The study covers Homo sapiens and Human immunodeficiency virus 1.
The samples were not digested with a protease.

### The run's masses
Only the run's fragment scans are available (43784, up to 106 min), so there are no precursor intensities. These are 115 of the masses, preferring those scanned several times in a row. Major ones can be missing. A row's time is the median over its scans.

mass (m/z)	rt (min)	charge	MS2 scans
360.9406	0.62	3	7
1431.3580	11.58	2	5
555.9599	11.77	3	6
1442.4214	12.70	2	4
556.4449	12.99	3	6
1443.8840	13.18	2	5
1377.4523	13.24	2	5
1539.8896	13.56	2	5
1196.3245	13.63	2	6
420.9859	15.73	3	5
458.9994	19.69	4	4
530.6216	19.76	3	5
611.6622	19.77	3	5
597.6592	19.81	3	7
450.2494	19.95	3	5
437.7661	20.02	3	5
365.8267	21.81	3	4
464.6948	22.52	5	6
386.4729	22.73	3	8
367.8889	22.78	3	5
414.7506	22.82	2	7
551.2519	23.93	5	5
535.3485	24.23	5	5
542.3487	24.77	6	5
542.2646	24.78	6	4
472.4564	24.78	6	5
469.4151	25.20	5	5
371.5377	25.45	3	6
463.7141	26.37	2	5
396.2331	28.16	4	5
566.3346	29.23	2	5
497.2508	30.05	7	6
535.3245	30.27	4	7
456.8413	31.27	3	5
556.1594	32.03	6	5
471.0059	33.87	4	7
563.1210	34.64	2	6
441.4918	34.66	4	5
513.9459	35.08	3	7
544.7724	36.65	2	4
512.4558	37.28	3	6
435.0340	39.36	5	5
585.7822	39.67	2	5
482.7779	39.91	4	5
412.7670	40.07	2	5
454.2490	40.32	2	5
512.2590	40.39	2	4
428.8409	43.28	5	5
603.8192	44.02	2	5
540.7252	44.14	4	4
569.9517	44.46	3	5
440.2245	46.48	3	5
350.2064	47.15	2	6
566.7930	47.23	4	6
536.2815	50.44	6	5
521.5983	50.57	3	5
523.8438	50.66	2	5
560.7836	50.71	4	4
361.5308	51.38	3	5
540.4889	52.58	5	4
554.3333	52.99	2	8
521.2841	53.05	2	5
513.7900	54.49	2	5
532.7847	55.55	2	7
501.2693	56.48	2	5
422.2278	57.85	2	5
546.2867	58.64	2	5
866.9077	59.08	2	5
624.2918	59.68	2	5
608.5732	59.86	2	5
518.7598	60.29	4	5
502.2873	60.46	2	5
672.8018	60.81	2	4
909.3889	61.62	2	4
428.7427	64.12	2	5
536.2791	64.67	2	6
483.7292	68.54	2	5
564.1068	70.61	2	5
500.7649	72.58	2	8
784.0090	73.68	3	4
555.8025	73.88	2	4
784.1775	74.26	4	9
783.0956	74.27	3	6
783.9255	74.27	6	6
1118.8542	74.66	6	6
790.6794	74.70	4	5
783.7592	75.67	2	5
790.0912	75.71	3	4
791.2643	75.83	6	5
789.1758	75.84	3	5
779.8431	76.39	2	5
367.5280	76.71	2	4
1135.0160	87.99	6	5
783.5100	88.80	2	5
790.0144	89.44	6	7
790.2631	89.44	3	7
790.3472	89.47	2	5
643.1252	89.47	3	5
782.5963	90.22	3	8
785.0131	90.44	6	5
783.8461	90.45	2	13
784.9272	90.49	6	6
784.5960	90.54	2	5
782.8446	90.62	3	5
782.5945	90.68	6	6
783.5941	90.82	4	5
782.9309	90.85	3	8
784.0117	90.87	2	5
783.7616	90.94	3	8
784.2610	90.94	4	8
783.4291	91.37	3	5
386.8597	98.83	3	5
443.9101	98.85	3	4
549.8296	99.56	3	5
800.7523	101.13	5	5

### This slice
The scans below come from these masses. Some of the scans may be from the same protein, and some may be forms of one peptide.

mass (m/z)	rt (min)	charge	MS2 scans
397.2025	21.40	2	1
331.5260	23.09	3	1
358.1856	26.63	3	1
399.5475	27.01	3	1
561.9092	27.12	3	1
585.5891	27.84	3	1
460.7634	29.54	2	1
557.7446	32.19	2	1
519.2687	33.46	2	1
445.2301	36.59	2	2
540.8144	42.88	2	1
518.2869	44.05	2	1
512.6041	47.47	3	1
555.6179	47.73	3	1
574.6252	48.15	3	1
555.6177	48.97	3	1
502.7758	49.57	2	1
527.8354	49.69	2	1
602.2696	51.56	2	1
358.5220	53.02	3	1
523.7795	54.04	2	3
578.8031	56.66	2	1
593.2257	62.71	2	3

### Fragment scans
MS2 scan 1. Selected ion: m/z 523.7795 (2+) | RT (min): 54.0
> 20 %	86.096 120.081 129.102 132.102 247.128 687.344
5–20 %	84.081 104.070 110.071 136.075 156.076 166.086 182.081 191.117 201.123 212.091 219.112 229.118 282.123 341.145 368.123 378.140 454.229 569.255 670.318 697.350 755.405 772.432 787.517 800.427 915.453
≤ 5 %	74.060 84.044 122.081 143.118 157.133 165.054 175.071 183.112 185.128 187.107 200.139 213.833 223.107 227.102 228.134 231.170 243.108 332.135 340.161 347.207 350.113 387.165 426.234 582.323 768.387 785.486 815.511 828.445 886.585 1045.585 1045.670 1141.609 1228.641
Best candidate: FAKPENIDL (confident)
Peak labels: 132.102 y1, 247.128 y2, 828.445 y7, 219.112 b2, 347.207 b3, 687.344 b6, 800.427 b7, 915.453 b8, 229.118 y2-H2O, 670.318 b6-NH3, 191.117 a2, 772.432 a7, 200.139 internal AK, 227.102 internal PE, 228.134 internal NI, 341.145 internal PEN, 426.234 internal AKPE, 454.229 internal PENI, 569.255 internal PENID, 84.044 immonium E-H2O, 84.081 immonium K-NH3, 86.096 immonium L/I, 120.081 immonium F

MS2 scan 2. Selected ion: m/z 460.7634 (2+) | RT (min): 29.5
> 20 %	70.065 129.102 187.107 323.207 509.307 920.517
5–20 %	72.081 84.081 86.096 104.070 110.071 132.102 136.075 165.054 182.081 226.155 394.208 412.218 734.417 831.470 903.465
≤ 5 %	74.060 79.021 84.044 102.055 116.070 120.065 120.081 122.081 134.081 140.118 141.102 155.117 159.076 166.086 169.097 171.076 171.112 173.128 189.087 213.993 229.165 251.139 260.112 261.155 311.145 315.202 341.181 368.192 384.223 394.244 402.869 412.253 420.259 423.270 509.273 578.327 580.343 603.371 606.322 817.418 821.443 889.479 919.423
Best candidate: [-17.0265]-QTKAPPKPA (confident)
Peak labels: 187.107 y2, 315.202 y3, 412.253 y4, 509.307 y5, 580.343 y6, 341.181 b3, 412.218 b4, 509.273 b5, 606.322 b6, 734.417 b7, 831.470 b8, 169.097 y2-H2O, 394.244 y4-H2O, 394.208 b4-H2O, 84.044 a1, 384.223 a4, 578.327 a6, 920.517 precursor, 226.155 internal PK, 323.207 internal PPK, 420.259 internal PPKP, 70.065 immonium P, 74.060 immonium T, 84.081 immonium K-NH3

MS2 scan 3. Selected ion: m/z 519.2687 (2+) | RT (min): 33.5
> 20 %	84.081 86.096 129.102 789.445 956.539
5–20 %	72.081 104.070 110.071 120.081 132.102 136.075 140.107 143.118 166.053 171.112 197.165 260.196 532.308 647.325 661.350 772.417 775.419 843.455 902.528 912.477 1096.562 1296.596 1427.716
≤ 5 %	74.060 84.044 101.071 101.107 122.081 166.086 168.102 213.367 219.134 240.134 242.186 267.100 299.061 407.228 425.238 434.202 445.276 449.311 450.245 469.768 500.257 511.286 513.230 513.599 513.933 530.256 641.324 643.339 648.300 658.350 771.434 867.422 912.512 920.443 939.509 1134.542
Best candidate: unknown

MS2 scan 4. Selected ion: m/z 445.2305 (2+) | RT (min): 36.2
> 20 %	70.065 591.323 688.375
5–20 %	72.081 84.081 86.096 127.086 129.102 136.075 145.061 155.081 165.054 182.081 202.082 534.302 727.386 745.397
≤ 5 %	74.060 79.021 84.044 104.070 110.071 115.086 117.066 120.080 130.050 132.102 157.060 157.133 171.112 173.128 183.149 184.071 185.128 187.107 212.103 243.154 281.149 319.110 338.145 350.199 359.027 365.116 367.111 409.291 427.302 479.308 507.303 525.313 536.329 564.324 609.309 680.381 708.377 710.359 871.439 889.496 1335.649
Best candidate: SGGPGPRVY (confident)
Peak labels: 182.081 y1, 281.149 y2, 534.302 y4, 591.323 y5, 688.375 y6, 745.397 y7, 145.061 b2, 202.082 b3, 609.309 b7, 708.377 b8, 184.071 b3-H2O, 338.145 b5-H2O, 117.066 a2, 680.381 a8, 127.086 internal GP-CO, 155.081 internal GP, 212.103 internal GGP, 507.303 internal PGPRV, 70.065 immonium P, 72.081 immonium V, 136.075 immonium Y

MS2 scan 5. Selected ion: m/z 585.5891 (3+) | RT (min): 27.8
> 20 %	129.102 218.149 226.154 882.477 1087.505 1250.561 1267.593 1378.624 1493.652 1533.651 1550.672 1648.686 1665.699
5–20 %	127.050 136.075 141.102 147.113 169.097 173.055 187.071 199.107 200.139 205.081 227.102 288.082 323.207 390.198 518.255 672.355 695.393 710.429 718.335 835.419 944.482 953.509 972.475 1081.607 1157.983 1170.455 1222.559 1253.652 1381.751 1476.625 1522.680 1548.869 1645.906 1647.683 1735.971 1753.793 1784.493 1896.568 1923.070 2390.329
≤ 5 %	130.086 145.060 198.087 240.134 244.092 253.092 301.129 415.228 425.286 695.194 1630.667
Best candidate: KRSYHYHDYQDGDA (confident)
Peak labels: 205.081 y2, 672.355 b5, 835.419 b6, 972.475 b7, 1087.505 b8, 1250.561 b9, 1378.624 b10, 1493.652 b11, 1550.672 b12, 1665.699 b13, 187.071 y2-H2O, 244.092 y3-H2O, 1476.625 b11-NH3, 1533.651 b12-NH3, 1647.683 b13-H2O, 1648.686 b13-NH3, 944.482 a7, 1522.680 a12, 145.060 internal DG-CO, 173.055 internal DG, 253.092 internal HD, 288.082 internal DGD, 301.129 internal YH, 136.075 immonium Y

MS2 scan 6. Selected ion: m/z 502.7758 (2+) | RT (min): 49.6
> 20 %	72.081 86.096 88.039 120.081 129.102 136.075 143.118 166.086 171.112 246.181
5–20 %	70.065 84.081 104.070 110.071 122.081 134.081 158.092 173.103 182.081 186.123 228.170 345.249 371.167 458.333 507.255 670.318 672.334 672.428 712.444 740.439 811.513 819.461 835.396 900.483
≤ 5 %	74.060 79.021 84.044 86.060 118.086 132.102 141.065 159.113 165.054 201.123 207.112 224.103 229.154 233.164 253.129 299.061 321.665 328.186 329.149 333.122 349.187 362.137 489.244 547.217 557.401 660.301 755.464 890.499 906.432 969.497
Best candidate: NAM[+15.9949]DVIVKV (confident)
Peak labels: 118.086 y1, 246.181 y2, 345.249 y3, 458.333 y4, 557.401 y5, 672.428 y6, 819.461 y7, 890.499 y8, 333.122 b3, 547.217 b5, 660.301 b6, 228.170 y2-H2O, 229.154 y2-NH3, 755.464 y7-CH4SO, 158.092 a2, 328.186 internal DVI, 362.137 internal M[+15.9949]DV, 72.081 immonium V, 84.081 immonium K-NH3, 86.096 immonium L/I, 88.039 immonium D

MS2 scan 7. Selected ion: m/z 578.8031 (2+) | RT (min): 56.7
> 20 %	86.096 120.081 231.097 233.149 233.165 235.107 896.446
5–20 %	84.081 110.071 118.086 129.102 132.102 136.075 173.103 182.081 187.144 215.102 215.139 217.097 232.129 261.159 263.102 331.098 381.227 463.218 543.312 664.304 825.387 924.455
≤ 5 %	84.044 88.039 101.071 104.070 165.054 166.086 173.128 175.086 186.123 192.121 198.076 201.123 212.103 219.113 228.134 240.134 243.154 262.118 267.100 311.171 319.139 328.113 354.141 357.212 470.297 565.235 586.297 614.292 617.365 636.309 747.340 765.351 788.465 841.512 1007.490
Best candidate: FLSEHPNVTL (probable)
Peak labels: 132.102 y1, 233.149 y2, 543.312 y5, 896.446 y8, 261.159 b2, 614.292 b5, 825.387 b7, 924.455 b8, 215.139 y2-H2O, 1007.490 b9-H2O, 233.165 a2, 586.297 a5, 173.128 internal LS-CO, 201.123 internal LS, 212.103 internal PN, 311.171 internal PNV, 354.141 internal SEH, 84.044 immonium E-H2O, 86.096 immonium L/I, 110.071 immonium H, 120.081 immonium F

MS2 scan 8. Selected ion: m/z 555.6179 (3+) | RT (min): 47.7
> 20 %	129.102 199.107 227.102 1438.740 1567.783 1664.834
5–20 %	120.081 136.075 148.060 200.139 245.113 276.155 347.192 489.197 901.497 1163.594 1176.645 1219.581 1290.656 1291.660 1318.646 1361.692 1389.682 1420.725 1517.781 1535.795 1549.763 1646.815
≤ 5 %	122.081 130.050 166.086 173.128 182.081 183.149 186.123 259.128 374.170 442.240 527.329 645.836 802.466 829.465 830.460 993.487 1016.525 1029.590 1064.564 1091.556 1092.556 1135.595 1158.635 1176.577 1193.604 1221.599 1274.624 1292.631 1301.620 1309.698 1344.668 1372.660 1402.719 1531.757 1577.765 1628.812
Best candidate: PEFDGKRFQNVAKE (confident)
Peak labels: 148.060 y1, 276.155 y2, 347.192 y3, 1176.645 y10, 1291.660 y11, 1438.740 y12, 1567.783 y13, 227.102 b2, 374.170 b3, 489.197 b4, 1219.581 b10, 1318.646 b11, 1389.682 b12, 1517.781 b13, 130.050 y1-H2O, 259.128 y2-NH3, 1158.635 y10-H2O, 1420.725 y12-H2O, 1549.763 y13-H2O, 1301.620 b11-NH3, 1372.660 b12-NH3, 199.107 a2, 1290.656 a11, 1361.692 a12, 1664.834 precursor, 186.123 internal GK, 200.139 internal AK, 120.081 immonium F

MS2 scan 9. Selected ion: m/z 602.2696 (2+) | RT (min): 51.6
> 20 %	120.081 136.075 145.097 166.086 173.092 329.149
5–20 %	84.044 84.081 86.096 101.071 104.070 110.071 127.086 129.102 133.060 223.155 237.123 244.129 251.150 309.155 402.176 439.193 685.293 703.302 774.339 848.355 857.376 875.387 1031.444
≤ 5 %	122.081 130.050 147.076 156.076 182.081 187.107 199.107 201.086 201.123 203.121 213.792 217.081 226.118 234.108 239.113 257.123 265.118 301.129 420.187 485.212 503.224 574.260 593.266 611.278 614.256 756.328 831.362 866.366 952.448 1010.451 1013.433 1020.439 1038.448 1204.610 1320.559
Best candidate: TAAETHYTYF (confident)
Peak labels: 166.086 y1, 329.149 y2, 831.362 y6, 1031.444 y8, 173.092 b2, 244.129 b3, 611.278 b6, 774.339 b7, 875.387 b8, 1038.448 b9, 1013.433 y8-H2O, 226.118 b3-H2O, 756.328 b7-H2O, 857.376 b8-H2O, 1020.439 b9-H2O, 145.097 a2, 1010.451 a9, 201.086 internal AE, 237.123 internal YT-CO, 239.113 internal TH, 265.118 internal YT, 301.129 internal HY, 402.176 internal THY, 439.193 internal AETH, 503.224 internal THYT, 84.044 immonium E-H2O, 110.071 immonium H, 120.081 immonium F, 136.075 immonium Y

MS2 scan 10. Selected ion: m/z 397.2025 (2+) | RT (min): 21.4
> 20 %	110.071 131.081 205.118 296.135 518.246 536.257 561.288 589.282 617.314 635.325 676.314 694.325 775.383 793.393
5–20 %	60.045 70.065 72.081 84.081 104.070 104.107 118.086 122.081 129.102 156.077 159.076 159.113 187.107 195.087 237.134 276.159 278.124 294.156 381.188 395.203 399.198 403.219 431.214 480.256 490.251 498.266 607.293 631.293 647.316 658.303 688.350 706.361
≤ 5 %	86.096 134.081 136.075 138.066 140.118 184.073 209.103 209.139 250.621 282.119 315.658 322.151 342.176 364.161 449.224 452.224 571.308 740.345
Best candidate: SAHVGHSV (confident)
Peak labels: 118.086 y1, 205.118 y2, 342.176 y3, 399.198 y4, 498.266 y5, 635.325 y6, 706.361 y7, 159.076 b2, 296.135 b3, 395.203 b4, 452.224 b5, 589.282 b6, 676.314 b7, 187.107 y2-H2O, 381.188 y4-H2O, 480.256 y5-H2O, 617.314 y6-H2O, 688.350 y7-H2O, 278.124 b3-H2O, 658.303 b7-H2O, 60.045 a1, 131.081 a2, 561.288 a6, 793.393 precursor, 195.087 internal GH, 209.103 internal AH, 209.139 internal HV-CO, 237.134 internal HV, 282.119 internal GHS, 294.156 internal HVG, 431.214 internal HVGH, 72.081 immonium V, 110.071 immonium H

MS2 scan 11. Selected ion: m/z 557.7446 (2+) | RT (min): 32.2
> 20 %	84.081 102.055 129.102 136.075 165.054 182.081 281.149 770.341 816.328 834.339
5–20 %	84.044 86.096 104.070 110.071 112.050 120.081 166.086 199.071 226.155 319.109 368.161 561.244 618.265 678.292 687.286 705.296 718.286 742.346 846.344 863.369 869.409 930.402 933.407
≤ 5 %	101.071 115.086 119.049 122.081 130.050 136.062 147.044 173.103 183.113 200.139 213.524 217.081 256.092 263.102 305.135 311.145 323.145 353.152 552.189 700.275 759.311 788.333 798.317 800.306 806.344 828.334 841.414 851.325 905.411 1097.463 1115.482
Best candidate: RM[+15.9949]QEGSEVY (confident)
Peak labels: 182.081 y1, 281.149 y2, 561.244 b4, 618.265 b5, 705.296 b6, 353.152 b6^2, 834.339 b7, 933.407 b8, 687.286 b6-H2O, 770.341 b7-CH4SO, 816.328 b7-H2O, 869.409 b8-CH4SO, 806.344 a7, 905.411 a8, 199.071 internal SE-H2O, 217.081 internal SE, 84.044 immonium E-H2O, 101.071 immonium Q, 102.055 immonium E, 136.075 immonium Y

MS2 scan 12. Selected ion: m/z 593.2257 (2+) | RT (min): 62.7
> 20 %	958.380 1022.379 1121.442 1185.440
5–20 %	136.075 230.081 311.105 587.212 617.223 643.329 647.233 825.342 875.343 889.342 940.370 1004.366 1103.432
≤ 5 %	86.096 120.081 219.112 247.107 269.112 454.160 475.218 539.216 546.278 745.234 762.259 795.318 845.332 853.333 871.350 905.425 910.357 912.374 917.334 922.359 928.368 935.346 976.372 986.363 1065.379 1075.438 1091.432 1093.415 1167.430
Best candidate: none found

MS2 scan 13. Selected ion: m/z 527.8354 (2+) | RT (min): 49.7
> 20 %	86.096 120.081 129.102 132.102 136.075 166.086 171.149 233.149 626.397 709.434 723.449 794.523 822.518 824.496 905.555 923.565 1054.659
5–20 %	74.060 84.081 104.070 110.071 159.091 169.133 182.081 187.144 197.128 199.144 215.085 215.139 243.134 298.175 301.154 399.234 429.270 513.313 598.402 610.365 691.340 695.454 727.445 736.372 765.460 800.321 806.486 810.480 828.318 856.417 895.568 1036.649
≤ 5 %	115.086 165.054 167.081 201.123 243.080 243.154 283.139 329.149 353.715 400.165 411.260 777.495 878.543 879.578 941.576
Best candidate: KIRDIPVTI (possible); alternatively RVKELPVTL (possible)
Different peptides fit this precursor.
Peak labels under the best match: 132.102 y1, 233.149 y2, 429.270 y4, 513.313 b4, 626.397 b5, 723.449 b6, 822.518 b7, 923.565 b8, 215.139 y2-H2O, 411.260 y4-H2O, 353.715 b6-NH3^2, 905.555 b8-H2O, 598.402 a5, 695.454 a6, 794.523 a7, 895.568 a8, 1054.659 precursor, 298.175 internal PVT, 74.060 immonium T, 84.081 immonium K-NH3, 86.096 immonium L/I

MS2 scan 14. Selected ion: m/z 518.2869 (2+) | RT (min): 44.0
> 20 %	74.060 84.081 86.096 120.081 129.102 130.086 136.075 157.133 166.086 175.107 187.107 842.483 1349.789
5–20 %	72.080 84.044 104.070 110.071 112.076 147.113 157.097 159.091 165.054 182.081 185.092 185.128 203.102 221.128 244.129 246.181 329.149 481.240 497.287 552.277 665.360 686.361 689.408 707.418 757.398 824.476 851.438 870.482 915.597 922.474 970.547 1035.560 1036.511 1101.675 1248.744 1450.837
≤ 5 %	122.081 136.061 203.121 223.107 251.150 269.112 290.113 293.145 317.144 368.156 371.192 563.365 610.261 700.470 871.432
Best candidate: LAKLHGSYF (confident)
Peak labels: 166.086 y1, 329.149 y2, 610.261 y5, 851.438 y7, 922.474 y8, 185.128 b2, 563.365 b5, 707.418 b7, 870.482 b8, 689.408 b7-H2O, 157.133 a2, 842.483 a8, 1035.560 precursor, 84.081 immonium K-NH3, 86.096 immonium L/I, 110.071 immonium H, 120.081 immonium F, 136.075 immonium Y

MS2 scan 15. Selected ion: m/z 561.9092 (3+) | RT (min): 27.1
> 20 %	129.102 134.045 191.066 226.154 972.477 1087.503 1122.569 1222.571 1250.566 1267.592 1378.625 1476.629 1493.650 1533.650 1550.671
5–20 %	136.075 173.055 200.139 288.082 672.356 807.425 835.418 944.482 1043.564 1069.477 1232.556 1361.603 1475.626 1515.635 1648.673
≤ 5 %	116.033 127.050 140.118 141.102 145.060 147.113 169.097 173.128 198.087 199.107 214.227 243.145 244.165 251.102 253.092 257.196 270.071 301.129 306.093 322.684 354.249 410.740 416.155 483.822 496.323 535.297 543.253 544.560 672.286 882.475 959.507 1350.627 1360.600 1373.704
Against scan 5, this peptide measures about 71.04 Da lighter. Recurring here: scan 5's b5, b6, b7, b8, b9, b10, b11 and b12. Shifted by that mass: scan 5's y2 to 134.045 (y1 here).
Best candidate: KRSYHYHDYQDGD (confident)
Peak labels: 134.045 y1, 191.066 y2, 306.093 y3, 535.297 b4, 672.356 b5, 835.418 b6, 972.477 b7, 1087.503 b8, 1250.566 b9, 1378.625 b10, 1493.650 b11, 1550.671 b12, 116.033 y1-H2O, 173.055 y2-H2O, 288.082 y3-H2O, 1232.556 b9-H2O, 1361.603 b10-NH3, 1476.629 b11-NH3, 1533.650 b12-NH3, 807.425 a6, 944.482 a7, 1222.571 a9, 1350.627 a10, 251.102 internal SY, 253.092 internal HD, 301.129 internal YH, 416.155 internal YHD, 136.075 immonium Y

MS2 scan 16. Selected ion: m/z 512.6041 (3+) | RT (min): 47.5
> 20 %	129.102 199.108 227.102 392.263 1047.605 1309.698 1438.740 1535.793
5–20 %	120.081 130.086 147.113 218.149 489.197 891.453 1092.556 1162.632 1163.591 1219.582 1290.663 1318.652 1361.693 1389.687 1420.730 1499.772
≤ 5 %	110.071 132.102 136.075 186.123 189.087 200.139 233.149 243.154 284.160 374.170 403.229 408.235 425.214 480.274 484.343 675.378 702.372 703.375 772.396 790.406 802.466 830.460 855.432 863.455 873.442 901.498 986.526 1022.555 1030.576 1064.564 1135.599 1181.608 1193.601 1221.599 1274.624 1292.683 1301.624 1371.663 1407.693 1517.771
Compared with scan 8, the neutral mass is about 129.04 Da lighter. Shared peaks include that scan's b2, b3, b4, b10, b11 and b12. Moved by the same mass: that scan's y2 to 147.113 (y1 here), y3 to 218.149 (y2 here), y10 to 1047.605 (y9 here), y11 to 1162.632 (y10 here), y12 to 1309.698 (y11 here).
Best candidate: PEFDGKRFQNVAK (confident)
Peak labels: 147.113 y1, 218.149 y2, 1047.605 y9, 1162.632 y10, 1309.698 y11, 1438.740 y12, 227.102 b2, 374.170 b3, 489.197 b4, 1219.582 b10, 1318.652 b11, 1389.687 b12, 129.102 y1-H2O, 130.086 y1-NH3, 200.139 y2-H2O, 1030.576 y9-NH3, 1292.683 y11-NH3, 1420.730 y12-H2O, 1301.624 b11-NH3, 199.108 a2, 1290.663 a11, 1361.693 a12, 1535.793 precursor, 186.123 internal GK, 120.081 immonium F

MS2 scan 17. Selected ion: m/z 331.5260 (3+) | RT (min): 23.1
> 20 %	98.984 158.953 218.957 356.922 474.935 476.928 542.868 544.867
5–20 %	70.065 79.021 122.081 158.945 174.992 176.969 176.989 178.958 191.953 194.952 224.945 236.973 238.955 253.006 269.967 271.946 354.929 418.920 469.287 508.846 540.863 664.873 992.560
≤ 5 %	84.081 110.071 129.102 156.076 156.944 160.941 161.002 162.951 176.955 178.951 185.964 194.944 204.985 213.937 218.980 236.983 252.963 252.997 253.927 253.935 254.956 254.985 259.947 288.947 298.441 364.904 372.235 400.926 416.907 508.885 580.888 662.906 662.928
Best candidate: RSKPPATVH (likely)
Peak labels: 156.076 y1, 372.235 b3, 469.287 b4, 992.560 precursor, 70.065 immonium P, 84.081 immonium K-NH3, 110.071 immonium H

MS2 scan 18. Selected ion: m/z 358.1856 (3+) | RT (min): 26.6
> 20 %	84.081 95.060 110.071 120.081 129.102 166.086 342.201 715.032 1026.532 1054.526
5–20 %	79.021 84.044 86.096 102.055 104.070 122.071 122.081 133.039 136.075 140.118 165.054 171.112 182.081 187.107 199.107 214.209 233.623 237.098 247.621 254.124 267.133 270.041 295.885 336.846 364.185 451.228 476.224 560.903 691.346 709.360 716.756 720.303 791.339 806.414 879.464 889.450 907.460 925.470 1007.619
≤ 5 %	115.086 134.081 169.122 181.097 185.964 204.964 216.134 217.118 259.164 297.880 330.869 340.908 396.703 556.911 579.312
Best candidate: TTQYSRAVF (possible)
Peak labels: 166.086 y1, 907.460 b8, 889.450 b8-H2O, 879.464 a8, 84.044 immonium Q-NH3, 120.081 immonium F, 136.075 immonium Y

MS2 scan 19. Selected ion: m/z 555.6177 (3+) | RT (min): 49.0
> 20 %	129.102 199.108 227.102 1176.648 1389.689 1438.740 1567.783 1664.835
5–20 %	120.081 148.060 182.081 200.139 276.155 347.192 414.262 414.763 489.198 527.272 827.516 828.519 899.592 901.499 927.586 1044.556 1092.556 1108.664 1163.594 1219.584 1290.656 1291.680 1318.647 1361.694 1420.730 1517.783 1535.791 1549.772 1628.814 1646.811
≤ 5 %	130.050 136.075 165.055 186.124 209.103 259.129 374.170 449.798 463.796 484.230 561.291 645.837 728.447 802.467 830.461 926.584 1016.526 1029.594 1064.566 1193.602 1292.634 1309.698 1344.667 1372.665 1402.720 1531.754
The same precursor as scan 8. Shared peaks include scan 8's b13, y1, y2, y3, y10, y11, y12 and y13.
Best candidate: PEFDGKRFQNVAKE (confident)
Peak labels: 148.060 y1, 276.155 y2, 347.192 y3, 1176.648 y10, 1291.680 y11, 1438.740 y12, 1567.783 y13, 227.102 b2, 374.170 b3, 489.198 b4, 1219.584 b10, 1318.647 b11, 1389.689 b12, 1517.783 b13, 130.050 y1-H2O, 259.129 y2-NH3, 1420.730 y12-H2O, 1549.772 y13-H2O, 1372.665 b12-NH3, 199.108 a2, 1290.656 a11, 1361.694 a12, 1664.835 precursor, 186.124 internal GK, 200.139 internal AK, 120.081 immonium F

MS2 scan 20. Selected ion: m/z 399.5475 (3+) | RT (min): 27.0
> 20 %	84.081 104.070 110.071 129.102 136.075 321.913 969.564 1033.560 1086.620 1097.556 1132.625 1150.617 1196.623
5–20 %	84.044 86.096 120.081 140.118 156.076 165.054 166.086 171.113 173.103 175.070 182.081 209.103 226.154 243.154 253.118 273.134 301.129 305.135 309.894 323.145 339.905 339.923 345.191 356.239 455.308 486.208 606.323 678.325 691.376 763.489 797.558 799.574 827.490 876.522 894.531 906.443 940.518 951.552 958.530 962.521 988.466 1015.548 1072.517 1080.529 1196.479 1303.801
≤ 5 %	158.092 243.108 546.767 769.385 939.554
Best candidate: VARKPM[+15.9949]KMGY (probable)
Peak labels: 182.081 y1, 1097.556 y9, 171.113 b2, 455.308 b4, 827.490 b7, 958.530 b8, 1015.548 b9, 678.325 y6-CH4SO, 962.521 y8-CH4SO, 1033.560 y9-CH4SO, 1080.529 y9-NH3, 763.489 b7-CH4SO, 894.531 b8-CH4SO, 940.518 b8-H2O, 951.552 b9-CH4SO, 1196.623 precursor, 84.081 immonium K-NH3, 136.075 immonium Y

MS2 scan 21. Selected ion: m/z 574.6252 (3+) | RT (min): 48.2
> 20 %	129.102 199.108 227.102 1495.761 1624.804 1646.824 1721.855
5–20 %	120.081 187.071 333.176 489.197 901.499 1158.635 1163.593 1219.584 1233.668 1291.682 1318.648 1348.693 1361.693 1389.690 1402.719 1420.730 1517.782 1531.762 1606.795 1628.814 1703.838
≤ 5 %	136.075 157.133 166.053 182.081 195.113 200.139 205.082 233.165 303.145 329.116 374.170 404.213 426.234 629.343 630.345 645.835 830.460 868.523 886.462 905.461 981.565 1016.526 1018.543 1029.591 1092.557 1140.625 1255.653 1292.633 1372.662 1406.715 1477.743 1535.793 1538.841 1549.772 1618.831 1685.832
Compared with scan 8, the neutral mass is about 57.02 Da heavier. Shared peaks include that scan's b2, b3, b4, b10, b11, b12 and b13. Moved by the same mass: that scan's y1 to 205.082 (y2 here), y2 to 333.176 (y3 here), y3 to 404.213 (y4 here), y10 to 1233.668 (y11 here), y11 to 1348.693 (y12 here).
Best candidate: PEFDGKRFQNVAKEG (confident)
Peak labels: 205.082 y2, 333.176 y3, 404.213 y4, 1233.668 y11, 1348.693 y12, 1495.761 y13, 1624.804 y14, 227.102 b2, 374.170 b3, 489.197 b4, 1219.584 b10, 1318.648 b11, 1389.690 b12, 1517.782 b13, 1646.824 b14, 187.071 y2-H2O, 1158.635 y10-H2O, 1477.743 y13-H2O, 1606.795 y14-H2O, 1372.662 b12-NH3, 1628.814 b14-H2O, 199.108 a2, 1361.693 a12, 1618.831 a14, 1721.855 precursor, 200.139 internal AK, 120.081 immonium F

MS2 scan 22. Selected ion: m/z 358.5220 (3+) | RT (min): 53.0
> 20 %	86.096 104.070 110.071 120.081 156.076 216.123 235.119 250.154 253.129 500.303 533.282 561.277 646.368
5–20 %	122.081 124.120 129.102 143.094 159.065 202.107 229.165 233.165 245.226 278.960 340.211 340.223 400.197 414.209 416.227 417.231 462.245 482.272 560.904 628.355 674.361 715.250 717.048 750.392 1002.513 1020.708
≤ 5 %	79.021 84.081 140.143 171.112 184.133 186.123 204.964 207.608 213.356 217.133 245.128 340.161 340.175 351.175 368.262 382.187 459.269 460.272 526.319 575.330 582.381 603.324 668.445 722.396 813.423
Best candidate: AARDFLFPH (confident)
Peak labels: 156.076 y1, 253.129 y2, 400.197 y3, 1002.513 y8, 414.209 b4, 207.608 b4^2, 561.277 b5, 674.361 b6, 235.119 y2-H2O, 382.187 y3-H2O, 533.282 a5, 646.368 a6, 86.096 immonium L/I, 110.071 immonium H, 120.081 immonium F

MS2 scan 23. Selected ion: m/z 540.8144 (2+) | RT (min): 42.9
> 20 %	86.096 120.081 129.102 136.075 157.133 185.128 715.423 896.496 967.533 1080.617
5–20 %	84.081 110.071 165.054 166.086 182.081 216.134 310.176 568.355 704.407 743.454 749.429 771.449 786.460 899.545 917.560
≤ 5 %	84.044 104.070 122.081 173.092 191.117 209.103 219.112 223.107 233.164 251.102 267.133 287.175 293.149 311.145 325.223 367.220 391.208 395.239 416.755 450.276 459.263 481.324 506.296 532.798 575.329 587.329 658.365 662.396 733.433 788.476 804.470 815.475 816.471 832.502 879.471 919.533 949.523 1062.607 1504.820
Best candidate: IAFSRPVKY (confident)
Peak labels: 182.081 y1, 310.176 y2, 506.296 y4, 662.396 y5, 749.429 y6, 896.496 y7, 967.533 y8, 185.128 b2, 575.329 b5, 771.449 b7, 899.545 b8, 450.276 b8^2, 293.149 y2-NH3, 879.471 y7-NH3, 949.523 y8-H2O, 157.133 a2, 743.454 a7, 1080.617 precursor, 191.117 internal AF-CO, 219.112 internal AF, 325.223 internal PVK, 391.208 internal FSR, 481.324 internal RPVK, 84.081 immonium K-NH3, 86.096 immonium L/I, 120.081 immonium F, 136.075 immonium Y
Another precursor seems to contribute: YSKPRLATF, 2+, precursor 541.80. Ions: 166.086 y1, 251.102 b2, 267.133 y2, 704.407 y6, 816.471 b7, 832.502 y7, 919.533 y8

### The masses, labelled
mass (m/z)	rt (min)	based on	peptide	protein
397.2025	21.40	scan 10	SAHVGHSV	RAB3GAP2
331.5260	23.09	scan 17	RSKPPATVH (uncertain)	IFT46, if the peptide is right
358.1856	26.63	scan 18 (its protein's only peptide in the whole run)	TTQYSRAVF (uncertain)	MYOF (or a close relative), if the peptide is right (rests on one peptide)
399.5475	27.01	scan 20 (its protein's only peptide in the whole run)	VARKPM[+15.9949]KMGY	DMAC1 (rests on one peptide)
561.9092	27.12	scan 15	KRSYHYHDYQDGD	DNASE1L3
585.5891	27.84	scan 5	KRSYHYHDYQDGDA	DNASE1L3
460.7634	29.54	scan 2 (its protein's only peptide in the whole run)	[-17.0265]-QTKAPPKPA	NOLC1 (rests on one peptide)
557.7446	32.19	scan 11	RM[+15.9949]QEGSEVY	BTLA
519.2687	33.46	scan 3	no label	-
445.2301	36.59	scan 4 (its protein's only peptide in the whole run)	SGGPGPRVY	PPP1R14B (rests on one peptide)
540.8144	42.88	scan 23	IAFSRPVKY	MAP3K3
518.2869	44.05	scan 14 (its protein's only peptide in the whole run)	LAKLHGSYF	CAPN15 (rests on one peptide)
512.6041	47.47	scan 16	PEFDGKRFQNVAK	HSP90B1 (or a close relative)
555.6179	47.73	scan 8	PEFDGKRFQNVAKE	HSP90B1 (or a close relative)
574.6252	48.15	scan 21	PEFDGKRFQNVAKEG	HSP90B1 (or a close relative)
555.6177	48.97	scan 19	PEFDGKRFQNVAKE	HSP90B1 (or a close relative)
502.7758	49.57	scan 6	NAM[+15.9949]DVIVKV	DNASE1L3
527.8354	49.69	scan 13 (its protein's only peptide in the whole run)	KIRDIPVTI (uncertain)	SPG21, if the peptide is right (rests on one peptide)
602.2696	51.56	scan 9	TAAETHYTYF	USF1
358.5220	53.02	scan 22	AARDFLFPH	RAB3GAP2
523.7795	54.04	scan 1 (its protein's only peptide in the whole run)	FAKPENIDL	FDFT1 (rests on one peptide)
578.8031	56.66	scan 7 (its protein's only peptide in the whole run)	FLSEHPNVTL	APOBEC3B (rests on one peptide)
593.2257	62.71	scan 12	no label	-

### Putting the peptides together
- Scans 5, 6 and 15: 3 peptides of Deoxyribonuclease gamma (DNASE1L3, Q13609). These scans cover residues 40-48 and 114-127 of its 305 residues.
- Scans 8, 16, 19 and 21: 3 peptides of Endoplasmin (HSP90B1, P14625). These scans cover residues 581-595 of its 803 residues. Each could also come from a close relative.
- Scans 10 and 22: 2 peptides of Rab3 GTPase-activating protein non-catalytic subunit (RAB3GAP2, Q9H2M9). These scans cover residues 16-24 and 840-847 of its 1393 residues.